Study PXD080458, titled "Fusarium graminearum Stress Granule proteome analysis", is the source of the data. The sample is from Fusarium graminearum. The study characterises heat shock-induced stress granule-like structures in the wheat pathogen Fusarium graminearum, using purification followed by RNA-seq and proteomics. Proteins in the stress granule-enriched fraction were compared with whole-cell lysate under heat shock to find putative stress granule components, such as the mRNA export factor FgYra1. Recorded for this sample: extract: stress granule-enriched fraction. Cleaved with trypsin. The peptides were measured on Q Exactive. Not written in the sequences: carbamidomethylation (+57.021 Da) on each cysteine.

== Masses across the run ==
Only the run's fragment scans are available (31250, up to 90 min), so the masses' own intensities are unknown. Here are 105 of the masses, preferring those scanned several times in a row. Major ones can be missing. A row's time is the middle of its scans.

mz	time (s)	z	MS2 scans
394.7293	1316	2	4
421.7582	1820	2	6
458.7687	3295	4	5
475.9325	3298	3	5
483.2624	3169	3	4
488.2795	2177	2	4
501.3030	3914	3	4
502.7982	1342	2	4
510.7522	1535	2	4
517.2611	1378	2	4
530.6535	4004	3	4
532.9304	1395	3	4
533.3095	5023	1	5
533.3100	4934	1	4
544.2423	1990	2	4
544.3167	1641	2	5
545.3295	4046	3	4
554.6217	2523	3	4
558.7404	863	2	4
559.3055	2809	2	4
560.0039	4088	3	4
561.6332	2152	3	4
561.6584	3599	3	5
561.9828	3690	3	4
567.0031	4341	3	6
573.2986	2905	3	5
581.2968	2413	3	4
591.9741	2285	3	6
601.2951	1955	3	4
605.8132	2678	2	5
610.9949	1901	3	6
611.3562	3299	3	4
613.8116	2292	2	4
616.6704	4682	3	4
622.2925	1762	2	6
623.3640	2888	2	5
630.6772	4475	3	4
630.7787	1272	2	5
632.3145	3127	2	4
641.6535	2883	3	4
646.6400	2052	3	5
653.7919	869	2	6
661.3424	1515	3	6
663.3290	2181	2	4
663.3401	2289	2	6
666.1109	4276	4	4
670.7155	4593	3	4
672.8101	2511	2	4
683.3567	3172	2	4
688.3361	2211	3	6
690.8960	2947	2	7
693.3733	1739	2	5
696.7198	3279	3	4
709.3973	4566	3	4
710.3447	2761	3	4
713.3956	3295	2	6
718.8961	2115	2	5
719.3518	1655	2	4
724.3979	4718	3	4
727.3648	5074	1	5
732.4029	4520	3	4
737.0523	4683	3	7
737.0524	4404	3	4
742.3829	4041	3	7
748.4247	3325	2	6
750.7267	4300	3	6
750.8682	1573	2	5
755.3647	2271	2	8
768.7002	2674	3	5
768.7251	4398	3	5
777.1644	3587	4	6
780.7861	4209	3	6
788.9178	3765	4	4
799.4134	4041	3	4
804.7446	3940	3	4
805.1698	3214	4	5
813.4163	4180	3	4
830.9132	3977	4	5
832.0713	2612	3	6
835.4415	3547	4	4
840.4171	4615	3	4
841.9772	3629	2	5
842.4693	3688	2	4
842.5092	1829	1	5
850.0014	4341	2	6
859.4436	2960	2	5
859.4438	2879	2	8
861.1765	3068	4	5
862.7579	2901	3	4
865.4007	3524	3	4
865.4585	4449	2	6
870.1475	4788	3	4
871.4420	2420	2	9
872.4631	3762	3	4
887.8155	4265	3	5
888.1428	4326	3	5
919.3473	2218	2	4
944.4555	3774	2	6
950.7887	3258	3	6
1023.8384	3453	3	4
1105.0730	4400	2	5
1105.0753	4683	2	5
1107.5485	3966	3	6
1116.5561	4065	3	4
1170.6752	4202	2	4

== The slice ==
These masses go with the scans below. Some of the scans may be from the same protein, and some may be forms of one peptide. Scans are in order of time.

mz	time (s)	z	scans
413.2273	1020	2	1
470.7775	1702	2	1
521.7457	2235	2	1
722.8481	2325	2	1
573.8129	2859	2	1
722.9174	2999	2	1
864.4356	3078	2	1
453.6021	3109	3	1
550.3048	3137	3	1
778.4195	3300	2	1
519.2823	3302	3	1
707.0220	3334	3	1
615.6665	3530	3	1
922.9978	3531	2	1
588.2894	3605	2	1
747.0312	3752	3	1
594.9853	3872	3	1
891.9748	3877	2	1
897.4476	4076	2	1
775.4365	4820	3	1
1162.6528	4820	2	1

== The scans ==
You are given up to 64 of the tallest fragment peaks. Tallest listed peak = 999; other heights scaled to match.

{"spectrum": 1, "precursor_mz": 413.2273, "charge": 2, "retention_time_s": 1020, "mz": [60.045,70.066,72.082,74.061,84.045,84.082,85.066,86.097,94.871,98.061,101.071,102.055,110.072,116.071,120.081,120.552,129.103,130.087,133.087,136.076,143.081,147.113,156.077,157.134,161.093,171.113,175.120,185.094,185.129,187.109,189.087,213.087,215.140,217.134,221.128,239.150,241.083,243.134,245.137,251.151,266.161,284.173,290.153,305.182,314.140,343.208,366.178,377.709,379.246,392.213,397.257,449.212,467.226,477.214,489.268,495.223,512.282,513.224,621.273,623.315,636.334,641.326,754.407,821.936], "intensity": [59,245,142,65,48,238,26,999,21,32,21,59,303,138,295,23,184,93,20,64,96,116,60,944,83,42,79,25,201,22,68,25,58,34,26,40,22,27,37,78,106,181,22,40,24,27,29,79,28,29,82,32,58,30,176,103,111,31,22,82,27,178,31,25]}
Labelled peaks:
m/z 147.113: y1 +K
m/z 284.173: y2 +H
m/z 397.257: y3 +L
m/z 512.282: y4 +D
m/z 641.326: y5 +E
m/z 754.407: y6 +L
m/z 377.709: y6²⁺
m/z 185.129: b2 +AL
m/z 129.103: y1-H2O
m/z 130.087: y1-NH3
m/z 266.161: y2-H2O
m/z 379.246: y3-H2O
m/z 623.315: y5-H2O
m/z 157.134: a2
m/z 215.140: internal-LE-CO
m/z 243.134: internal-LE
m/z 251.151: internal-LH
m/z 366.178: internal-DLH
m/z 495.223: internal-EDLH
m/z 84.045: imm. E-H2O
m/z 84.082: imm. K-NH3
m/z 86.097: imm. L/I
m/z 102.055: imm. E
m/z 110.072: imm. H
Call: ALEDLHK
Confidence: 99%
Protein: Phosphoglycerate mutase (MDCFG202_LOCUS108327, A0A9N8R7F2, Gibberella zeae)

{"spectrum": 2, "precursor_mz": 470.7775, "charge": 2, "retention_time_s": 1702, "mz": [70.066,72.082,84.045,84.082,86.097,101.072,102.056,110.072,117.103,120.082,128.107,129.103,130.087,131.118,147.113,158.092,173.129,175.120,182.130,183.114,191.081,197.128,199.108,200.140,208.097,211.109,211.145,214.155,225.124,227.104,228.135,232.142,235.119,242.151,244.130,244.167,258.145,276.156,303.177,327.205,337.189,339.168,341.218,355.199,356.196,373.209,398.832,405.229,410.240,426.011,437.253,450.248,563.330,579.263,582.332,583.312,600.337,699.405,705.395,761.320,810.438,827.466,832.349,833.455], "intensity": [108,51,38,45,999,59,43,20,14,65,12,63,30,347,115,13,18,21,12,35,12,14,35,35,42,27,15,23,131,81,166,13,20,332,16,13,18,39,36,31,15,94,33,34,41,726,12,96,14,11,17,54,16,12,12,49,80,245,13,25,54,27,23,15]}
Labelled peaks:
m/z 147.113: y1 +K
m/z 276.156: y2 +E
m/z 373.209: y3 +P
m/z 600.337: y5 +QV
m/z 699.405: y6 +V
m/z 827.466: y7 +Q
m/z 242.151: b2 +LQ
m/z 341.218: b3 +V
m/z 129.103: y1-H2O
m/z 130.087: y1-NH3
m/z 258.145: y2-H2O
m/z 355.199: y3-H2O
m/z 583.312: y5-NH3
m/z 810.438: y7-NH3
m/z 405.229: y7-H2O²⁺
m/z 225.124: b2-NH3
m/z 214.155: a2
m/z 197.128: internal-VP
m/z 199.108: internal-PE-CO
m/z 200.140: internal-QV-CO
m/z 227.104: internal-PE
m/z 228.135: internal-QV
m/z 327.205: internal-VQV
m/z 356.196: internal-QVQ
m/z 70.066: imm. P
m/z 72.082: imm. V
m/z 84.045: imm. E-H2O
m/z 84.082: imm. K-NH3
m/z 86.097: imm. L/I
m/z 101.072: imm. Q
m/z 102.056: imm. E
Call: LQVQVPEK
Confidence: 99%
Protein: ATP phosphoribosyltransferase (FUG_LOCUS580644, A0A2H3G4L5, Gibberella zeae)

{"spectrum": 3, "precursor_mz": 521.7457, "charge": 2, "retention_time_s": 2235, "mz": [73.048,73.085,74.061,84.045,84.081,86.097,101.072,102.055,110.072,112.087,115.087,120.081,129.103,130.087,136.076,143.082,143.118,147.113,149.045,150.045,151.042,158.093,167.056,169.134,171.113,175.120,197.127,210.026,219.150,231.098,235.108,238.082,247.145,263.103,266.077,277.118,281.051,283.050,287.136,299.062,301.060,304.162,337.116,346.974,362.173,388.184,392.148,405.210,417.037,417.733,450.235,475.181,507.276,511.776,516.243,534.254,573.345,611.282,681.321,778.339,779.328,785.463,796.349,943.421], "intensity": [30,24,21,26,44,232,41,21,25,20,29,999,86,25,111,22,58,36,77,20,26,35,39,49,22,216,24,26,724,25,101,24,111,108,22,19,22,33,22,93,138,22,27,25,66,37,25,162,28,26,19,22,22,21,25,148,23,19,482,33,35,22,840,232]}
Labelled peaks:
m/z 175.120: y1 +R
m/z 304.162: y2 +E
m/z 405.210: y3 +T
m/z 534.254: y4 +E
m/z 681.321: y5 +F
m/z 796.349: y6 +D
m/z 943.421: y7 +F
m/z 247.145: b2 +VF
m/z 362.173: b3 +D
m/z 158.093: y1-NH3
m/z 287.136: y2-NH3
m/z 388.184: y3-NH3
m/z 516.243: y4-H2O
m/z 778.339: y6-H2O
m/z 779.328: y6-NH3
m/z 219.150: a2
m/z 231.098: internal-ET
m/z 235.108: internal-FD-CO
m/z 263.103: internal-FD
m/z 277.118: internal-FE
m/z 392.148: internal-DFE
m/z 74.061: imm. T
m/z 84.045: imm. E-H2O
m/z 102.055: imm. E
m/z 112.087: imm. R-NH3
m/z 120.081: imm. F
Call: VFDFETER
Confidence: 99%
Protein: Phosphoglycerate mutase (MDCFG202_LOCUS108327, A0A9N8R7F2, Gibberella zeae)

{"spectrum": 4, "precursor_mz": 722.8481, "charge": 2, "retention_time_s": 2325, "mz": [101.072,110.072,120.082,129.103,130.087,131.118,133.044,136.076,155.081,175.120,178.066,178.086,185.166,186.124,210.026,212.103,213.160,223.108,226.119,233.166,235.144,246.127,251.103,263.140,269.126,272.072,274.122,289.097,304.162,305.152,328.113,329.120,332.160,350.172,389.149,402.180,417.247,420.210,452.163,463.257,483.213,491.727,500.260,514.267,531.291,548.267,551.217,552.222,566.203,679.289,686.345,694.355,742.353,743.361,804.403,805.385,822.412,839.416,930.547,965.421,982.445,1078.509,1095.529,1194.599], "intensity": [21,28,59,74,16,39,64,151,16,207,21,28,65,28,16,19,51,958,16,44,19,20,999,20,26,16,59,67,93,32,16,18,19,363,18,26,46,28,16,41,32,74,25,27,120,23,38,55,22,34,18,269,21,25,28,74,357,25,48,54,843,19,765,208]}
Labelled peaks:
m/z 175.120: y1 +R
m/z 304.162: y2 +E
m/z 417.247: y3 +I
m/z 531.291: y4 +N
m/z 694.355: y5 +Y
m/z 822.412: y6 +Q
m/z 982.445: y7 +C
m/z 491.727: y7²⁺
m/z 1095.529: y8 +L
m/z 548.267: y8²⁺
m/z 1194.599: y9 +V
m/z 251.103: b2 +SY
m/z 350.172: b3 +V
m/z 463.257: b4 +L
m/z 514.267: y4-NH3
m/z 804.403: y6-H2O
m/z 805.385: y6-NH3
m/z 965.421: y7-NH3
m/z 483.213: y7-NH3²⁺
m/z 1078.509: y8-NH3
m/z 332.160: b3-H2O
m/z 223.108: a2
m/z 185.166: internal-VL-CO
m/z 213.160: internal-VL
m/z 235.144: internal-YV-CO
m/z 246.127: internal-LC-CO
m/z 263.140: internal-YV
m/z 274.122: internal-LC
m/z 289.097: internal-CQ
m/z 402.180: internal-LCQ
m/z 452.163: internal-CQY
m/z 566.203: internal-CQYN
m/z 101.072: imm. Q
m/z 133.044: imm. C(cam)
m/z 136.076: imm. Y
Call: SYVLCQYNIER
Confidence: 99%
Protein: ATP phosphoribosyltransferase (FUG_LOCUS580644, A0A2H3G4L5, Gibberella zeae)

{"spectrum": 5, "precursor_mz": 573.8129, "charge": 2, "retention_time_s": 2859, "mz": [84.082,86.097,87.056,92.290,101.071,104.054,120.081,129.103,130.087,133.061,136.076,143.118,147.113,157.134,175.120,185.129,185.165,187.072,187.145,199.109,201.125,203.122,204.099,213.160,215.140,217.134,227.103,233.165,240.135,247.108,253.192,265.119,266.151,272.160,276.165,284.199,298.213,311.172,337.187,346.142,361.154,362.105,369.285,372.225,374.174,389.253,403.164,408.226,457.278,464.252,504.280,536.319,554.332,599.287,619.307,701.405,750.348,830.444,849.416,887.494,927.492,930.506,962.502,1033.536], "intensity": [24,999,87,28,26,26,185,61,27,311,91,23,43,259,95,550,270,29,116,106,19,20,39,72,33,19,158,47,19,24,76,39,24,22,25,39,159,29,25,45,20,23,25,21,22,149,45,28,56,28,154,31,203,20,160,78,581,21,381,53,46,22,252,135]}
Labelled peaks:
m/z 175.120: y1 +R
m/z 276.165: y2 +T
m/z 389.253: y3 +L
m/z 504.280: y4 +D
m/z 619.307: y5 +D
m/z 750.348: y6 +M
m/z 849.416: y7 +V
m/z 962.502: y8 +L
m/z 1033.536: y9 +A
m/z 185.129: b2 +IA
m/z 298.213: b3 +L
m/z 372.225: y3-NH3
m/z 157.134: a2
m/z 185.165: internal-LV-CO
m/z 187.145: internal-LT-CO
m/z 213.160: internal-LV
m/z 215.140: internal-LT
m/z 284.199: internal-ALV
m/z 346.142: internal-VMD
m/z 362.105: internal-MDD
m/z 86.097: imm. L/I
m/z 104.054: imm. M
Call: IALVMDDLTR
Confidence: 99%
Protein: ATP phosphoribosyltransferase (FUG_LOCUS580644, A0A2H3G4L5, Gibberella zeae)
Another precursor seems to contribute: EYAGITGVPEFPPAAAK, charge 3, m/z 573.30; its peaks: y1 147.113, y5 457.278, y6 554.332, y7 701.405, y8 830.444, y9 927.492

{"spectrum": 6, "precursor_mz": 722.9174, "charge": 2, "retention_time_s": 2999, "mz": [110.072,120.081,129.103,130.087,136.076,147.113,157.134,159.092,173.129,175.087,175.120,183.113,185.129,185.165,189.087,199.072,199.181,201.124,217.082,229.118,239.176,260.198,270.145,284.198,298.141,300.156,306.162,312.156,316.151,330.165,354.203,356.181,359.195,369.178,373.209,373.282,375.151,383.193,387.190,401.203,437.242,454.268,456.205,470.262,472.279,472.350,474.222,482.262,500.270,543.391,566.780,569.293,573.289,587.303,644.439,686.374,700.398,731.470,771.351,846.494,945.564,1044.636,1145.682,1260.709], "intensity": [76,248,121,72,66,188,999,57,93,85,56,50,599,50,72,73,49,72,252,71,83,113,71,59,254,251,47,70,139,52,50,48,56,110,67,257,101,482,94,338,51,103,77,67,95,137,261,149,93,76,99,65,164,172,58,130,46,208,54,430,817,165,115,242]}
Labelled peaks:
m/z 147.113: y1 +K
m/z 260.198: y2 +I
m/z 373.282: y3 +L
m/z 472.350: y4 +V
m/z 543.391: y5 +A
m/z 644.439: y6 +T
m/z 731.470: y7 +S
m/z 846.494: y8 +D
m/z 945.564: y9 +V
m/z 1044.636: y10 +V
m/z 1145.682: y11 +T
m/z 1260.709: y12 +D
m/z 185.129: b2 +AI
m/z 300.156: b3 +D
m/z 401.203: b4 +T
m/z 500.270: b5 +V
m/z 129.103: y1-H2O
m/z 130.087: y1-NH3
m/z 383.193: b4-H2O
m/z 482.262: b5-H2O
m/z 157.134: a2
m/z 373.209: a4
m/z 472.279: a5
m/z 173.129: internal-TV-CO
m/z 183.113: internal-TV-H2O
m/z 189.087: internal-ST
m/z 199.072: internal-DT-H2O
m/z 201.124: internal-TV
m/z 217.082: internal-DT
m/z 229.118: internal-ID
m/z 284.198: internal-AVL
m/z 298.141: internal-DTV-H2O
m/z 312.156: internal-IDT-H2O
m/z 316.151: internal-DTV
m/z 330.165: internal-IDT
m/z 359.195: internal-STAV
m/z 375.151: internal-DSTA
Call: AIDTVVDSTAVLIK
Confidence: 99%
Protein: ATP phosphoribosyltransferase (FUG_LOCUS580644, A0A2H3G4L5, Gibberella zeae)

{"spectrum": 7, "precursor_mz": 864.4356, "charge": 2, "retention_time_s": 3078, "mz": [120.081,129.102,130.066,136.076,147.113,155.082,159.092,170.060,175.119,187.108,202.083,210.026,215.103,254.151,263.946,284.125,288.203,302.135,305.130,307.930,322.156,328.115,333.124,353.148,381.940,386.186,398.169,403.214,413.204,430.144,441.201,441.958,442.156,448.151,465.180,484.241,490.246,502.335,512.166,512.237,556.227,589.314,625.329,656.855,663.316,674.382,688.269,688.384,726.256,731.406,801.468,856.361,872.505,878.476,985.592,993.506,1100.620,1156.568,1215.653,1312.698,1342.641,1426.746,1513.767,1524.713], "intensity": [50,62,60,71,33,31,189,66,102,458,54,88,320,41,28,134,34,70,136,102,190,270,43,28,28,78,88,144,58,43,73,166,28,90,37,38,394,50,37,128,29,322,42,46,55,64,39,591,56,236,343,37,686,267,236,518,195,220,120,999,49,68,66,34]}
Labelled peaks:
m/z 175.119: y1 +R
m/z 403.214: y3 +PM
m/z 490.246: y4 +S
m/z 589.314: y5 +V
m/z 688.384: y6 +V
m/z 801.468: y7 +I
m/z 872.505: y8 +A
m/z 985.592: y9 +I
m/z 1100.620: y10 +D
m/z 1215.653: y11 +D
m/z 1312.698: y12 +P
m/z 656.855: y12²⁺
m/z 1426.746: y13 +N
m/z 1513.767: y14 +S
m/z 215.103: b2 +DV
m/z 302.135: b3 +S
m/z 856.361: b8
m/z 386.186: y3-NH3
m/z 284.125: b3-H2O
m/z 398.169: b4-H2O
m/z 726.256: b7-NH3
m/z 187.108: a2
m/z 202.083: internal-SN
m/z 328.115: internal-PDD
m/z 441.201: internal-PDDI
m/z 442.156: internal-NPDD
m/z 512.237: internal-PDDIA
Call: DVSNPDDIAIVVSPMR
Confidence: 99%
Protein: Phosphoglycerate mutase (MDCFG202_LOCUS108327, A0A9N8R7F2, Gibberella zeae)

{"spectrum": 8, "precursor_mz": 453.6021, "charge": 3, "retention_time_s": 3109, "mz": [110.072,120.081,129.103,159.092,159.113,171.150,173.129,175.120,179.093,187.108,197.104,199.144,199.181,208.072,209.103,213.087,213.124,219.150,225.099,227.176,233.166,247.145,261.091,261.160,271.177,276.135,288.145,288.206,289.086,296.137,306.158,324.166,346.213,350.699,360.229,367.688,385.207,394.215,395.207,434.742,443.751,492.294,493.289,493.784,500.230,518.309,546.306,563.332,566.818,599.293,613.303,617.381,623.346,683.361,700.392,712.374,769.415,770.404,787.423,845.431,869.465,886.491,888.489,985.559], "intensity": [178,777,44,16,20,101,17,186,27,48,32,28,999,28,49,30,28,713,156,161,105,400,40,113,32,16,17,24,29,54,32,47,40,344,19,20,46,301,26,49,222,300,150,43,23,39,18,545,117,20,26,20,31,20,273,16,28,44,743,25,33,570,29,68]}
Labelled peaks:
m/z 175.120: y1 +R
m/z 288.206: y2 +L
m/z 492.294: y4 +GF
m/z 563.332: y5 +A
m/z 700.392: y6 +H
m/z 350.699: y6²⁺
m/z 787.423: y7 +S
m/z 394.215: y7²⁺
m/z 886.491: y8 +V
m/z 443.751: y8²⁺
m/z 985.559: y9 +V
m/z 493.289: y9²⁺
m/z 566.818: y10²⁺ +F
m/z 227.176: b2 +LI
m/z 271.177: y2-NH3
m/z 546.306: y5-NH3
m/z 683.361: y6-NH3
m/z 769.415: y7-H2O
m/z 770.404: y7-NH3
m/z 385.207: y7-H2O²⁺
m/z 869.465: y8-NH3
m/z 434.742: y8-H2O²⁺
m/z 199.181: a2
m/z 159.113: internal-VS-CO
m/z 171.150: internal-VV-CO
m/z 187.108: internal-VS
m/z 197.104: internal-SH-CO
m/z 199.144: internal-VV
m/z 209.103: internal-HA
m/z 219.150: internal-FV-CO
m/z 225.099: internal-SH
m/z 233.166: internal-IF-CO
m/z 247.145: internal-FV
m/z 261.160: internal-IF
m/z 276.135: internal-AGF
m/z 296.137: internal-SHA
m/z 306.158: internal-VSH-H2O
m/z 324.166: internal-VSH
m/z 346.213: internal-FVV
m/z 360.229: internal-IFV
m/z 395.207: internal-VSHA
m/z 110.072: imm. H
m/z 120.081: imm. F
Call: LIFVVSHAGFLR
Confidence: 99%
Protein: Phosphoglycerate mutase (MDCFG202_LOCUS108327, A0A9N8R7F2, Gibberella zeae)

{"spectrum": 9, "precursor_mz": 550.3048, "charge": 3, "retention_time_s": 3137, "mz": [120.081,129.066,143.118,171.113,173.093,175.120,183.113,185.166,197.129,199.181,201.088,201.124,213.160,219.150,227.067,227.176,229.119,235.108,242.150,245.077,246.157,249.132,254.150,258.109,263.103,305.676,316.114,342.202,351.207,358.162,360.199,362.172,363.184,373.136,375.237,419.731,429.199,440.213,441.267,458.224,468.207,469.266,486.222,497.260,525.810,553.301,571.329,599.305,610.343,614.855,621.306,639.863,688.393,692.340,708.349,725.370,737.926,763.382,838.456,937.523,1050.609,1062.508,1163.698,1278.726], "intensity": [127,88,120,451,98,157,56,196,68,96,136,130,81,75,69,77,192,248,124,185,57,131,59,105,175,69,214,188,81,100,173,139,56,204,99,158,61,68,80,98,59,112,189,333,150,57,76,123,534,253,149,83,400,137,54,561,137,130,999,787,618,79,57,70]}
Labelled peaks:
m/z 175.120: y1 +R
m/z 246.157: y2 +A
m/z 360.199: y3 +N
m/z 497.260: y4 +H
m/z 249.132: y4²⁺
m/z 610.343: y5 +I
m/z 305.676: y5²⁺
m/z 725.370: y6 +D
m/z 838.456: y7 +L
m/z 419.731: y7²⁺
m/z 937.523: y8 +V
m/z 469.266: y8²⁺
m/z 1050.609: y9 +L
m/z 525.810: y9²⁺
m/z 1163.698: y10 +I
m/z 1278.726: y11 +D
m/z 639.863: y11²⁺
m/z 171.113: b2 +LG
m/z 242.150: b3 +A
m/z 486.222: b5 +ED
m/z 599.305: b6 +I
m/z 708.349: y6-NH3
m/z 468.207: b5-H2O
m/z 143.118: a2
m/z 458.224: a5
m/z 129.066: internal-GA
m/z 173.093: internal-AE-CO
m/z 185.166: internal-LV-CO
m/z 199.181: internal-IL-CO
m/z 201.088: internal-AE
m/z 201.124: internal-DI-CO
m/z 213.160: internal-LV
m/z 227.067: internal-ED-H2O
m/z 227.176: internal-IL
m/z 229.119: internal-DI
m/z 245.077: internal-ED
m/z 258.109: internal-GAE
m/z 316.114: internal-AED
m/z 342.202: internal-DIL
m/z 358.162: internal-EDI
m/z 373.136: internal-GAED
m/z 429.199: internal-AEDI
Call: LGAEDILVLDIHNAR
Confidence: 99%
Protein: ATP phosphoribosyltransferase (FUG_LOCUS580644, A0A2H3G4L5, Gibberella zeae)

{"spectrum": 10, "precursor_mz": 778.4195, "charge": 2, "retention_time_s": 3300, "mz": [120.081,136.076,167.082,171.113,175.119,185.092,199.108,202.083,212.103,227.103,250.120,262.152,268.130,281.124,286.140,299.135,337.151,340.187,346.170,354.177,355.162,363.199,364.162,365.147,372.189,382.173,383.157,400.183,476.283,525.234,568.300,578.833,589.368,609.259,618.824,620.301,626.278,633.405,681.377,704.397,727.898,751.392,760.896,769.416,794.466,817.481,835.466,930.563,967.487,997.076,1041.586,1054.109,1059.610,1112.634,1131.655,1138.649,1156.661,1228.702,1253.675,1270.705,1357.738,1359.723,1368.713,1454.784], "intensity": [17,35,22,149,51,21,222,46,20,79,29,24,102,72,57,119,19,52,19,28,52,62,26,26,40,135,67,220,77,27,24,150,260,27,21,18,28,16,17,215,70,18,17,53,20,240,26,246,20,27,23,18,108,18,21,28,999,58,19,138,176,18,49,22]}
Labelled peaks:
m/z 175.119: y1 +R
m/z 262.152: y2 +S
m/z 363.199: y3 +T
m/z 476.283: y4 +I
m/z 589.368: y5 +L
m/z 704.397: y6 +D
m/z 817.481: y7 +I
m/z 930.563: y8 +L
m/z 1059.610: y9 +E
m/z 1156.661: y10 +P
m/z 578.833: y10²⁺
m/z 1270.705: y11 +N
m/z 1357.738: y12 +S
m/z 1454.784: y13 +P
m/z 727.898: y13²⁺
m/z 199.108: b2 +TP
m/z 286.140: b3 +S
m/z 400.183: b4 +N
m/z 626.278: b6 +PE
m/z 346.170: y3-NH3
m/z 1138.649: y10-H2O
m/z 1253.675: y11-NH3
m/z 268.130: b3-H2O
m/z 382.173: b4-H2O
m/z 383.157: b4-NH3
m/z 609.259: b6-NH3
m/z 171.113: a2
m/z 372.189: a4
m/z 769.416: precursor-H2O²⁺
m/z 167.082: internal-PS-H2O
m/z 185.092: internal-PS
m/z 202.083: internal-SN
m/z 212.103: internal-NP
m/z 227.103: internal-PE
m/z 281.124: internal-PSN-H2O
m/z 299.135: internal-PSN
m/z 340.187: internal-PEL
m/z 525.234: internal-PSNPE
m/z 568.300: internal-PELID
Call: TPSNPELIDLITSR
Confidence: 99%
Protein: ATP phosphoribosyltransferase (FUG_LOCUS580644, A0A2H3G4L5, Gibberella zeae)

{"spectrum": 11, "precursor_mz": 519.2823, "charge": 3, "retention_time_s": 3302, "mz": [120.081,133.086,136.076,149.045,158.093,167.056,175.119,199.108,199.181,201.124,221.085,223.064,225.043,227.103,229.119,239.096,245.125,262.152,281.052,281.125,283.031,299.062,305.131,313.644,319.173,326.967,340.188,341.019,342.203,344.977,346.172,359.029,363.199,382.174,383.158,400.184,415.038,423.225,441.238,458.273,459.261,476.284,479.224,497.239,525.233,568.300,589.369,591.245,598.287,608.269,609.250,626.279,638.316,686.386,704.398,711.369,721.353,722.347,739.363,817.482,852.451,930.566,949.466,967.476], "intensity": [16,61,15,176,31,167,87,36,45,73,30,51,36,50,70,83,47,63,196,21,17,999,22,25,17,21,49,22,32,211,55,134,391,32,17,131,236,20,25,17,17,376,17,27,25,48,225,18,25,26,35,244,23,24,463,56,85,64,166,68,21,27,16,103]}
Same neutral mass as scan 10, in a different charge state and at about the same time. Shared peaks include scan 10's y1, y2, y3, y4, y5, y6, y7 and y8.
Labelled peaks:
m/z 175.119: y1 +R
m/z 262.152: y2 +S
m/z 363.199: y3 +T
m/z 476.284: y4 +I
m/z 589.369: y5 +L
m/z 704.398: y6 +D
m/z 817.482: y7 +I
m/z 930.566: y8 +L
m/z 199.108: b2 +TP
m/z 400.184: b4 +SN
m/z 497.239: b5 +P
m/z 626.279: b6 +E
m/z 739.363: b7 +L
m/z 852.451: b8 +I
m/z 967.476: b9 +D
m/z 158.093: y1-NH3
m/z 245.125: y2-NH3
m/z 346.172: y3-NH3
m/z 458.273: y4-H2O
m/z 459.261: y4-NH3
m/z 686.386: y6-H2O
m/z 382.174: b4-H2O
m/z 383.158: b4-NH3
m/z 479.224: b5-H2O
m/z 608.269: b6-H2O
m/z 609.250: b6-NH3
m/z 721.353: b7-H2O
m/z 949.466: b9-H2O
m/z 598.287: a6
m/z 711.369: a7
m/z 201.124: internal-ID-CO
m/z 227.103: internal-PE
m/z 229.119: internal-ID
m/z 340.188: internal-PEL
m/z 342.203: internal-LID
m/z 525.233: internal-PSNPE
m/z 568.300: internal-PELID
m/z 638.316: internal-PSNPEL
Call: TPSNPELIDLITSR
Confidence: 99%
Protein: ATP phosphoribosyltransferase (FUG_LOCUS580644, A0A2H3G4L5, Gibberella zeae)

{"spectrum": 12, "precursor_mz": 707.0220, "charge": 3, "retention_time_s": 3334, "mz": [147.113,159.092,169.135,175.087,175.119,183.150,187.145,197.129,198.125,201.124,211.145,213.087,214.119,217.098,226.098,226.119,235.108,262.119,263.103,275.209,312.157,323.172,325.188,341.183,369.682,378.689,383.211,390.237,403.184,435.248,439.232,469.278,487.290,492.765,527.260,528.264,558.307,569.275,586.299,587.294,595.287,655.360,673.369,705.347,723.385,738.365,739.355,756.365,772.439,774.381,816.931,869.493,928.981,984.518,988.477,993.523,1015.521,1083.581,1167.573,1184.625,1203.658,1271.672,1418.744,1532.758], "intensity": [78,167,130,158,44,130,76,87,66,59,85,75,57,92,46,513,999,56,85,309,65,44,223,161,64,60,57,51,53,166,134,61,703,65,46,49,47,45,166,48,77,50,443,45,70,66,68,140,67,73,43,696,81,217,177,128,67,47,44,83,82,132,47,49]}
Labelled peaks:
m/z 147.113: y1 +K
m/z 275.209: y2 +K
m/z 390.237: y3 +D
m/z 487.290: y4 +P
m/z 673.369: y5 +W
m/z 772.439: y6 +V
m/z 869.493: y7 +P
m/z 435.248: y7²⁺
m/z 984.518: y8 +D
m/z 492.765: y8²⁺
m/z 1083.581: y9 +V
m/z 1184.625: y10 +T
m/z 1271.672: y11 +S
m/z 1418.744: y12 +F
m/z 1532.758: y13 +N
m/z 928.981: y16²⁺ +PQV
m/z 263.103: b2 +DF
m/z 469.278: y4-H2O
m/z 655.360: y5-H2O
m/z 993.523: y17-H2O²⁺
m/z 569.275: b5-H2O
m/z 235.108: a2
m/z 169.135: internal-PV-CO
m/z 197.129: internal-PV
m/z 198.125: internal-PQ-CO
m/z 201.124: internal-TV
m/z 213.087: internal-DP
m/z 214.119: internal-VN
m/z 226.119: internal-PQ
m/z 262.119: internal-NF
m/z 312.157: internal-VDP
m/z 325.188: internal-PQV
m/z 341.183: internal-PDK
m/z 383.211: internal-PVW
m/z 403.184: internal-STVD
m/z 439.232: internal-PQVN
m/z 527.260: internal-WPDK
m/z 586.299: internal-PQVNF
m/z 595.287: internal-PVWPD
m/z 723.385: internal-PVWPDK
m/z 159.092: imm. W
Call: DFPQVNFSTVDPVWPDKK
Confidence: 99%
Protein: Phosphoglycerate mutase (MDCFG202_LOCUS108327, A0A9N8R7F2, Gibberella zeae)

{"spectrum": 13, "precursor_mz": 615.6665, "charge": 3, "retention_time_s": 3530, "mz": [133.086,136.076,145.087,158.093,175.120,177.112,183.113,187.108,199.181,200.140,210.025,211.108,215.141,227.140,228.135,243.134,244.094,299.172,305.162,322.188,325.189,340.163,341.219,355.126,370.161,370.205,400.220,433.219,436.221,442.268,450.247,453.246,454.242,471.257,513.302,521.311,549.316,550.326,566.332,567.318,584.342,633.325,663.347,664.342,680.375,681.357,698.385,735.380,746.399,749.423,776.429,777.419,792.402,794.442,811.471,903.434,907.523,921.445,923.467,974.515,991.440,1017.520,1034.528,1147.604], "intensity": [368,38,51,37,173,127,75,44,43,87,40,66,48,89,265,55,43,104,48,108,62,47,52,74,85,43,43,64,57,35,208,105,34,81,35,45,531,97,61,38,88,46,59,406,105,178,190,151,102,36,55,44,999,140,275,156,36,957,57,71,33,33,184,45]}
Labelled peaks:
m/z 175.120: y1 +R
m/z 322.188: y2 +F
m/z 450.247: y3 +Q
m/z 549.316: y4 +V
m/z 664.342: y5 +D
m/z 735.380: y6 +A
m/z 792.402: y7 +G
m/z 921.445: y8 +E
m/z 1034.528: y9 +L
m/z 1147.604: y10 +L
m/z 228.135: b2 +LN
m/z 299.172: b3 +A
m/z 370.205: b4 +A
m/z 471.257: b5 +T
m/z 584.342: b6 +L
m/z 698.385: b7 +N
m/z 811.471: b8 +L
m/z 158.093: y1-NH3
m/z 305.162: y2-NH3
m/z 433.219: y3-NH3
m/z 903.434: y8-H2O
m/z 211.108: b2-NH3
m/z 453.246: b5-H2O
m/z 566.332: b6-H2O
m/z 567.318: b6-NH3
m/z 680.375: b7-H2O
m/z 681.357: b7-NH3
m/z 794.442: b8-NH3
m/z 907.523: b9-NH3
m/z 200.140: a2
m/z 215.141: internal-TL
m/z 243.134: internal-LE
m/z 244.094: internal-GAD
m/z 341.219: internal-LNL
m/z 400.220: internal-ATLN
m/z 442.268: internal-TLNL
Call: LNAATLNLLEGADVQFR
Confidence: 99%
Protein: ATP phosphoribosyltransferase (FUG_LOCUS580644, A0A2H3G4L5, Gibberella zeae)

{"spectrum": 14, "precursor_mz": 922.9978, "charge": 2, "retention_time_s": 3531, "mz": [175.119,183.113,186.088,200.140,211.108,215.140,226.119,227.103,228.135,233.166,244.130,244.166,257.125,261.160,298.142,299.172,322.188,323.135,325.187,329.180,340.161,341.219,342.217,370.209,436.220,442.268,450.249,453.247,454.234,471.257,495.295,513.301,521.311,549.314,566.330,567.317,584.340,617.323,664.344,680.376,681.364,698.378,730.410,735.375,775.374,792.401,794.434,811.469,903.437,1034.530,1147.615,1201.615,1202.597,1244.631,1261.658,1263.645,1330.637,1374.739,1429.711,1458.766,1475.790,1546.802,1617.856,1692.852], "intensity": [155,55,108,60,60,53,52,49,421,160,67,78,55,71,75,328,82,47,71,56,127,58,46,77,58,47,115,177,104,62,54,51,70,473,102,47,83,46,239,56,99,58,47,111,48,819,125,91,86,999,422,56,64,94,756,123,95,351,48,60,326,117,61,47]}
The same neutral mass as scan 13, in a different charge state and at about the same time. Recurring here: that scan's y2, y3, y4, y5, y6, y7, y9 and y10.
Labelled peaks:
m/z 175.119: y1 +R
m/z 322.188: y2 +F
m/z 450.249: y3 +Q
m/z 549.314: y4 +V
m/z 664.344: y5 +D
m/z 735.375: y6 +A
m/z 792.401: y7 +G
m/z 1034.530: y9 +LE
m/z 1147.615: y10 +L
m/z 1261.658: y11 +N
m/z 1374.739: y12 +L
m/z 1475.790: y13 +T
m/z 1617.856: y15 +AA
m/z 228.135: b2 +LN
m/z 299.172: b3 +A
m/z 370.209: b4 +A
m/z 471.257: b5 +T
m/z 584.340: b6 +L
m/z 698.378: b7 +N
m/z 811.469: b8 +L
m/z 775.374: y7-NH3
m/z 903.437: y8-H2O
m/z 1244.631: y11-NH3
m/z 1458.766: y13-NH3
m/z 211.108: b2-NH3
m/z 453.247: b5-H2O
m/z 454.234: b5-NH3
m/z 566.330: b6-H2O
m/z 567.317: b6-NH3
m/z 680.376: b7-H2O
m/z 681.364: b7-NH3
m/z 794.434: b8-NH3
m/z 200.140: a2
m/z 342.217: a4
m/z 186.088: internal-NA
m/z 215.140: internal-TL
m/z 226.119: internal-AAT-H2O
m/z 244.130: internal-AAT
m/z 257.125: internal-NAA
m/z 329.180: internal-TLN
m/z 341.219: internal-LNL
m/z 442.268: internal-TLNL
Call: LNAATLNLLEGADVQFR
Confidence: 99%
Protein: ATP phosphoribosyltransferase (FUG_LOCUS580644, A0A2H3G4L5, Gibberella zeae)

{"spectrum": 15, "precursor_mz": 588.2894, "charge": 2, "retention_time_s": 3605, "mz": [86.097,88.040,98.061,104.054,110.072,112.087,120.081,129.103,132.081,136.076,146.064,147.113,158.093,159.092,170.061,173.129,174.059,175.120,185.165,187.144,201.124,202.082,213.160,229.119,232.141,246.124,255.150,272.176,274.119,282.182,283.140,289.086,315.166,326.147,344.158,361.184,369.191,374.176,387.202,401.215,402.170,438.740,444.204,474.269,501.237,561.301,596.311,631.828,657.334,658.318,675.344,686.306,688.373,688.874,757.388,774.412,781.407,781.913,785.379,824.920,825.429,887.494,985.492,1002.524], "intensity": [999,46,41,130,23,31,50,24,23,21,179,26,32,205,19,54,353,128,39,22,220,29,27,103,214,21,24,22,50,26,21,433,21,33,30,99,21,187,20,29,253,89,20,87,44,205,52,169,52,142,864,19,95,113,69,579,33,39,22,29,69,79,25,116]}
Labelled peaks:
m/z 175.120: y1 +R
m/z 232.141: y2 +G
m/z 361.184: y3 +E
m/z 474.269: y4 +L
m/z 561.301: y5 +S
m/z 675.344: y6 +N
m/z 774.412: y7 +V
m/z 887.494: y8 +L
m/z 1002.524: y9 +D
m/z 174.059: b1 +[Acetyl]-M
m/z 289.086: b2 +D
m/z 402.170: b3 +L
m/z 501.237: b4 +V
m/z 158.093: y1-NH3
m/z 344.158: y3-NH3
m/z 657.334: y6-H2O
m/z 658.318: y6-NH3
m/z 757.388: y7-NH3
m/z 985.492: y9-NH3
m/z 146.064: a1
m/z 374.176: a3
m/z 173.129: internal-SL-CO
m/z 185.165: internal-LV-CO
m/z 201.124: internal-SL
m/z 202.082: internal-NS
m/z 213.160: internal-LV
m/z 229.119: internal-DL
m/z 315.166: internal-NSL
m/z 86.097: imm. L/I
m/z 88.040: imm. D
m/z 104.054: imm. M
m/z 112.087: imm. R-NH3
Call: [Acetyl]-MDLVNSLEGR
Confidence: 99%
Protein: ATP phosphoribosyltransferase (FUG_LOCUS580644, A0A2H3G4L5, Gibberella zeae)

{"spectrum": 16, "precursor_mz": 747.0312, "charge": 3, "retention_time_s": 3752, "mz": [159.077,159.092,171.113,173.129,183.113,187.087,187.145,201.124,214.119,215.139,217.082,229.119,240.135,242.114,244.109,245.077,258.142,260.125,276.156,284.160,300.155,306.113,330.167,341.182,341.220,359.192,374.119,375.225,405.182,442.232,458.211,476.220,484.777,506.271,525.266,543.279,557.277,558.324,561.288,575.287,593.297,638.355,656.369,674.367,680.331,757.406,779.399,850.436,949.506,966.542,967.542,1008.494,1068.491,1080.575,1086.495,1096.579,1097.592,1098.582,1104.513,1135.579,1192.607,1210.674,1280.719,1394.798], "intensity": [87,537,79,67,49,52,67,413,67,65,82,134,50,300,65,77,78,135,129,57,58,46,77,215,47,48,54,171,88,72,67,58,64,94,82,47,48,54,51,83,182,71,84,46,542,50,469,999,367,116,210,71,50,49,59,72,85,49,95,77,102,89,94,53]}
Labelled peaks:
m/z 276.156: y2 +EK
m/z 375.225: y3 +V
m/z 506.271: y4 +M
m/z 593.297: y5 +S
m/z 680.331: y6 +S
m/z 779.399: y7 +V
m/z 850.436: y8 +A
m/z 949.506: y9 +V
m/z 1135.579: y10 +W
m/z 1192.607: y11 +G
m/z 159.077: b2 +SA
m/z 260.125: b3 +T
m/z 359.192: b4 +V
m/z 561.288: b6 +TT
m/z 674.367: b7 +L
m/z 1104.513: b11
m/z 575.287: y5-H2O
m/z 242.114: b3-H2O
m/z 341.182: b4-H2O
m/z 442.232: b5-H2O
m/z 543.279: b6-H2O
m/z 656.369: b7-H2O
m/z 1086.495: b11-H2O
m/z 171.113: internal-VA
m/z 173.129: internal-TV-CO
m/z 183.113: internal-TV-H2O
m/z 187.145: internal-TL-CO
m/z 201.124: internal-TV
m/z 215.139: internal-TL
m/z 217.082: internal-DE-CO
m/z 229.119: internal-LD
m/z 244.109: internal-GW
m/z 245.077: internal-DE
m/z 306.113: internal-SSM
m/z 330.167: internal-TLD
m/z 374.119: internal-DEE
m/z 405.182: internal-VSSM
m/z 159.092: imm. W
Call: SATVTTLDEEGWVAVSSMVEK
Confidence: 99%
Protein: ATP phosphoribosyltransferase (FUG_LOCUS580644, A0A2H3G4L5, Gibberella zeae)

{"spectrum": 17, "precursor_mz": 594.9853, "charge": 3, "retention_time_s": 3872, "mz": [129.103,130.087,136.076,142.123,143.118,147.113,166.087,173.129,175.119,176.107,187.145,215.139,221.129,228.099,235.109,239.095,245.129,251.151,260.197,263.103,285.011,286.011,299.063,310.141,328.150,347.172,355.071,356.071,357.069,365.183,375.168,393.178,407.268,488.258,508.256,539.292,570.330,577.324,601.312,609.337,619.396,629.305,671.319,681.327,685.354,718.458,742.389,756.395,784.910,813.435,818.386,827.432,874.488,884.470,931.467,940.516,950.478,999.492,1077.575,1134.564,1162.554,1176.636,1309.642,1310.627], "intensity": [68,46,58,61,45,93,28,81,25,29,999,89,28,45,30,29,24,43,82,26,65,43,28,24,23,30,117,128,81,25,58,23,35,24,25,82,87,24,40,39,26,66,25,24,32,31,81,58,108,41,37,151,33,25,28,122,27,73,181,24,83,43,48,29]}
Labelled peaks:
m/z 147.113: y1 +K
m/z 260.197: y2 +L
m/z 407.268: y3 +F
m/z 570.330: y4 +Y
m/z 685.354: y5 +D
m/z 756.395: y6 +A
m/z 827.432: y7 +A
m/z 940.516: y8 +L
m/z 1077.575: y9 +H
m/z 539.292: y9²⁺
m/z 1176.636: y10 +V
m/z 784.910: y14²⁺
m/z 215.139: b2 +TI
m/z 129.103: y1-H2O
m/z 130.087: y1-NH3
m/z 187.145: a2
m/z 235.109: internal-SF
m/z 251.151: internal-HL
m/z 393.178: internal-GTSF
m/z 136.076: imm. Y
Call: TIGTSFVHLAADYFLK
Confidence: 99%
Protein: ATP phosphoribosyltransferase (FUG_LOCUS580644, A0A2H3G4L5, Gibberella zeae)

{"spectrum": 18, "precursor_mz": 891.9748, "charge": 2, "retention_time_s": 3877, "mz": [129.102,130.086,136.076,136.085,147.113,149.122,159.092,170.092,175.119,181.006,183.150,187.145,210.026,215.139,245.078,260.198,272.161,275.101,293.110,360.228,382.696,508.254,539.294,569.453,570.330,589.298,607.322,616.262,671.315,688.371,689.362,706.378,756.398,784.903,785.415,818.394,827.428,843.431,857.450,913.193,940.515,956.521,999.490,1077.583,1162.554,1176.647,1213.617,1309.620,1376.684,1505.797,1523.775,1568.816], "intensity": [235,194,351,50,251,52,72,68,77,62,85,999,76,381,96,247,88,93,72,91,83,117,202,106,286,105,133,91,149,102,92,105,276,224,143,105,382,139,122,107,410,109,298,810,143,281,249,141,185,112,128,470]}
Same neutral mass as scan 17, at another charge and at about the same time. Shared peaks include scan 17's y4, y6, y7, y8, y9, y9²⁺, y10 and y14²⁺.
Labelled peaks:
m/z 147.113: y1 +K
m/z 260.198: y2 +L
m/z 570.330: y4 +YF
m/z 756.398: y6 +AD
m/z 827.428: y7 +A
m/z 940.515: y8 +L
m/z 1077.583: y9 +H
m/z 539.294: y9²⁺
m/z 1176.647: y10 +V
m/z 1568.816: y14
m/z 784.903: y14²⁺
m/z 215.139: b2 +TI
m/z 272.161: b3 +G
m/z 706.378: b7
m/z 843.431: b8 +H
m/z 956.521: b9 +L
m/z 1213.617: b12 +AAD
m/z 607.322: b12²⁺
m/z 1376.684: b13 +Y
m/z 1523.775: b14 +F
m/z 129.102: y1-H2O
m/z 130.086: y1-NH3
m/z 589.298: b6-H2O
m/z 688.371: b7-H2O
m/z 187.145: a2
m/z 136.076: imm. Y
Call: TIGTSFVHLAADYFLK
Confidence: 99%
Protein: ATP phosphoribosyltransferase (FUG_LOCUS580644, A0A2H3G4L5, Gibberella zeae)

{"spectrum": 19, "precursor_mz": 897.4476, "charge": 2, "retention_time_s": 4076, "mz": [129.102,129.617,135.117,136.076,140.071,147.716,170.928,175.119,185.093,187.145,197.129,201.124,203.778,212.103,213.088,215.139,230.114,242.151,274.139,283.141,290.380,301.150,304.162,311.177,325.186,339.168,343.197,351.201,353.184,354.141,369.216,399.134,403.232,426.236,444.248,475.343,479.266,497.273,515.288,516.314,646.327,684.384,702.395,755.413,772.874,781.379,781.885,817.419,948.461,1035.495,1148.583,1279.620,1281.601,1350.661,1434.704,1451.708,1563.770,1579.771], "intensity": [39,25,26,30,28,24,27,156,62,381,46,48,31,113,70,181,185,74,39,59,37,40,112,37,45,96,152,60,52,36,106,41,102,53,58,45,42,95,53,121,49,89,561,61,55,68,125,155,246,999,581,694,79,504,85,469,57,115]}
Labelled peaks:
m/z 175.119: y1 +R
m/z 304.162: y2 +E
m/z 403.232: y3 +V
m/z 516.314: y4 +L
m/z 702.395: y5 +W
m/z 817.419: y6 +D
m/z 948.461: y7 +M
m/z 1035.495: y8 +S
m/z 1148.583: y9 +L
m/z 1279.620: y10 +M
m/z 1350.661: y11 +A
m/z 1451.708: y12 +T
m/z 1579.771: y13 +Q
m/z 215.139: b2 +TL
m/z 343.197: b3 +Q
m/z 444.248: b4 +T
m/z 515.288: b5 +A
m/z 646.327: b6 +M
m/z 684.384: y5-H2O
m/z 781.379: y13-H2O²⁺
m/z 781.885: y13-NH3²⁺
m/z 197.129: b2-H2O
m/z 325.186: b3-H2O
m/z 426.236: b4-H2O
m/z 497.273: b5-H2O
m/z 187.145: a2
m/z 201.124: internal-LS
m/z 212.103: internal-QT-H2O
m/z 230.114: internal-QT
m/z 242.151: internal-LQ
m/z 283.141: internal-QTA-H2O
m/z 301.150: internal-QTA
Call: TLQTAMLSMDWLVER
Confidence: 99%
Protein: Phosphoglycerate mutase (MDCFG202_LOCUS108327, A0A9N8R7F2, Gibberella zeae)

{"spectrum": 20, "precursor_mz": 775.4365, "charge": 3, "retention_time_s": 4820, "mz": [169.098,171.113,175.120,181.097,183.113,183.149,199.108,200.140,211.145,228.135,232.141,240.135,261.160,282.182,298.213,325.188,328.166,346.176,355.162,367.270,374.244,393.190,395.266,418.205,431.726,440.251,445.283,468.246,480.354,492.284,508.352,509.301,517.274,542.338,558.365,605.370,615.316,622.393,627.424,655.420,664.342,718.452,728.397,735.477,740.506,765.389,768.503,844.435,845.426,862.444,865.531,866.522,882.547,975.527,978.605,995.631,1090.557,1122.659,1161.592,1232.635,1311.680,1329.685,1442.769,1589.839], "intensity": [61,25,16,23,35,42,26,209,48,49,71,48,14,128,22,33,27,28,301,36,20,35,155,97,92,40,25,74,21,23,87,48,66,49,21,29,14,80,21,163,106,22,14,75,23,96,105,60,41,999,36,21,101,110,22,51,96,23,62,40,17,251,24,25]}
Labelled peaks:
m/z 175.120: y1 +R
m/z 232.141: y2 +G
m/z 181.097: y3²⁺ +E
m/z 418.205: y4 +G
m/z 517.274: y5 +V
m/z 664.342: y6 +F
m/z 765.389: y7 +T
m/z 862.444: y8 +P
m/z 431.726: y8²⁺
m/z 975.527: y9 +I
m/z 1090.557: y10 +D
m/z 1161.592: y11 +A
m/z 1232.635: y12 +A
m/z 1329.685: y13 +P
m/z 1442.769: y14 +L
m/z 1589.839: y15 +F
m/z 228.135: b2 +NL
m/z 325.188: b3 +P
m/z 622.393: b6 +IAL
m/z 735.477: b7 +I
m/z 882.547: b8 +F
m/z 995.631: b9 +L
m/z 844.435: y8-H2O
m/z 1311.680: y13-H2O
m/z 492.284: b5-NH3
m/z 605.370: b6-NH3
m/z 718.452: b7-NH3
m/z 978.605: b9-NH3
m/z 200.140: a2
m/z 169.098: internal-PA
m/z 171.113: internal-PT-CO
m/z 183.149: internal-LP-CO
m/z 199.108: internal-PT
m/z 211.145: internal-LP
m/z 240.135: internal-PAA
m/z 261.160: internal-IF
m/z 282.182: internal-PIA
m/z 298.213: internal-IAL
m/z 328.166: internal-PTF-H2O
m/z 346.176: internal-PTF
m/z 355.162: internal-PAAD
m/z 374.244: internal-LIF
m/z 395.266: internal-LPIA
m/z 445.283: internal-ALIF
m/z 468.246: internal-PAADI
m/z 508.352: internal-PIALI
m/z 655.420: internal-PIALIF
Call: NLPIALIFLPAADIPTFVGEGR
Confidence: 99%
Protein: ATP phosphoribosyltransferase (FUG_LOCUS580644, A0A2H3G4L5, Gibberella zeae)

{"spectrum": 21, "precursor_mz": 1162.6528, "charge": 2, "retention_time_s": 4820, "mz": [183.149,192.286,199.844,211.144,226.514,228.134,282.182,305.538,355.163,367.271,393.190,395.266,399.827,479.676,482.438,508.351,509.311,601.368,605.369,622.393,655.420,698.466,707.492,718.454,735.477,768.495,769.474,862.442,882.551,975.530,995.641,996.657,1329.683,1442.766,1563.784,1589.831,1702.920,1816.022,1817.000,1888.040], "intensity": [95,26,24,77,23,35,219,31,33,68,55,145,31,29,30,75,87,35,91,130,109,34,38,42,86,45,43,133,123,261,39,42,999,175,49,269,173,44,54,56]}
Same neutral mass as scan 20, in a different charge state and at about the same time. Shared peaks include scan 20's b7, b8, b9, y8, y9, y13, y14 and y15.
Labelled peaks:
m/z 862.442: y8
m/z 975.530: y9 +I
m/z 1329.683: y13
m/z 1442.766: y14 +L
m/z 1589.831: y15 +F
m/z 1702.920: y16 +I
m/z 1816.022: y17 +L
m/z 228.134: b2 +NL
m/z 509.311: b5 +PIA
m/z 622.393: b6 +L
m/z 735.477: b7 +I
m/z 882.551: b8 +F
m/z 995.641: b9 +L
m/z 605.369: b6-NH3
m/z 718.454: b7-NH3
m/z 183.149: internal-LP-CO
m/z 211.144: internal-LP
m/z 282.182: internal-PIA
m/z 355.163: internal-PAAD
m/z 395.266: internal-LPIA
m/z 508.351: internal-PIALI
m/z 655.420: internal-PIALIF
Call: NLPIALIFLPAADIPTFVGEGR
Confidence: 90%
Protein: ATP phosphoribosyltransferase (FUG_LOCUS580644, A0A2H3G4L5, Gibberella zeae)

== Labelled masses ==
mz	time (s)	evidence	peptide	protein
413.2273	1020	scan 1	ALEDLHK	Phosphoglycerate mutase (A0A9N8R7F2)
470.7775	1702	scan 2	LQVQVPEK	ATP phosphoribosyltransferase (A0A2H3G4L5)
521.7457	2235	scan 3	VFDFETER	Phosphoglycerate mutase (A0A9N8R7F2)
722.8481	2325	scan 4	SYVLCQYNIER	ATP phosphoribosyltransferase (A0A2H3G4L5)
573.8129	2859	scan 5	IALVMDDLTR	ATP phosphoribosyltransferase (A0A2H3G4L5)
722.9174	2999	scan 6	AIDTVVDSTAVLIK	ATP phosphoribosyltransferase (A0A2H3G4L5)
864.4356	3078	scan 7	DVSNPDDIAIVVSPMR	Phosphoglycerate mutase (A0A9N8R7F2)
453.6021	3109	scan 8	LIFVVSHAGFLR	Phosphoglycerate mutase (A0A9N8R7F2)
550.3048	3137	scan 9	LGAEDILVLDIHNAR	ATP phosphoribosyltransferase (A0A2H3G4L5)
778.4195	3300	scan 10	TPSNPELIDLITSR	ATP phosphoribosyltransferase (A0A2H3G4L5)
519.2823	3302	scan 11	TPSNPELIDLITSR	ATP phosphoribosyltransferase (A0A2H3G4L5)
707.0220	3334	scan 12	DFPQVNFSTVDPVWPDKK	Phosphoglycerate mutase (A0A9N8R7F2)
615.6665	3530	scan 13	LNAATLNLLEGADVQFR	ATP phosphoribosyltransferase (A0A2H3G4L5)
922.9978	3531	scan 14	LNAATLNLLEGADVQFR	ATP phosphoribosyltransferase (A0A2H3G4L5)
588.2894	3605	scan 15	[Acetyl]-MDLVNSLEGR	ATP phosphoribosyltransferase (A0A2H3G4L5)
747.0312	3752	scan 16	SATVTTLDEEGWVAVSSMVEK	ATP phosphoribosyltransferase (A0A2H3G4L5)
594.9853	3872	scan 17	TIGTSFVHLAADYFLK	ATP phosphoribosyltransferase (A0A2H3G4L5)
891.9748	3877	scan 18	TIGTSFVHLAADYFLK	ATP phosphoribosyltransferase (A0A2H3G4L5)
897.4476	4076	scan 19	TLQTAMLSMDWLVER	Phosphoglycerate mutase (A0A9N8R7F2)
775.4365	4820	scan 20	NLPIALIFLPAADIPTFVGEGR	ATP phosphoribosyltransferase (A0A2H3G4L5)
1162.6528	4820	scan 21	NLPIALIFLPAADIPTFVGEGR	ATP phosphoribosyltransferase (A0A2H3G4L5)

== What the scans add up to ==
- Scans 1, 3, 7, 8, 12 and 19: 6 peptides of Phosphoglycerate mutase (MDCFG202_LOCUS108327, A0A9N8R7F2, Gibberella zeae). These scans cover residues 36-51, 53-67, 97-114, 135-141, 146-157 and 172-179 of its 224 residues.
- Scans 2, 4, 5, 6, 9, 10, 11, 13, 14, 15, 16, 17, 18, 20 and 21: 11 peptides of ATP phosphoribosyltransferase (FUG_LOCUS580644, A0A2H3G4L5, Gibberella zeae). These scans cover residues 1-10, 21-37, 49-70, 124-131, 144-159, 215-228, 231-244, 253-263, 278-298 and 301-325 of its 325 residues.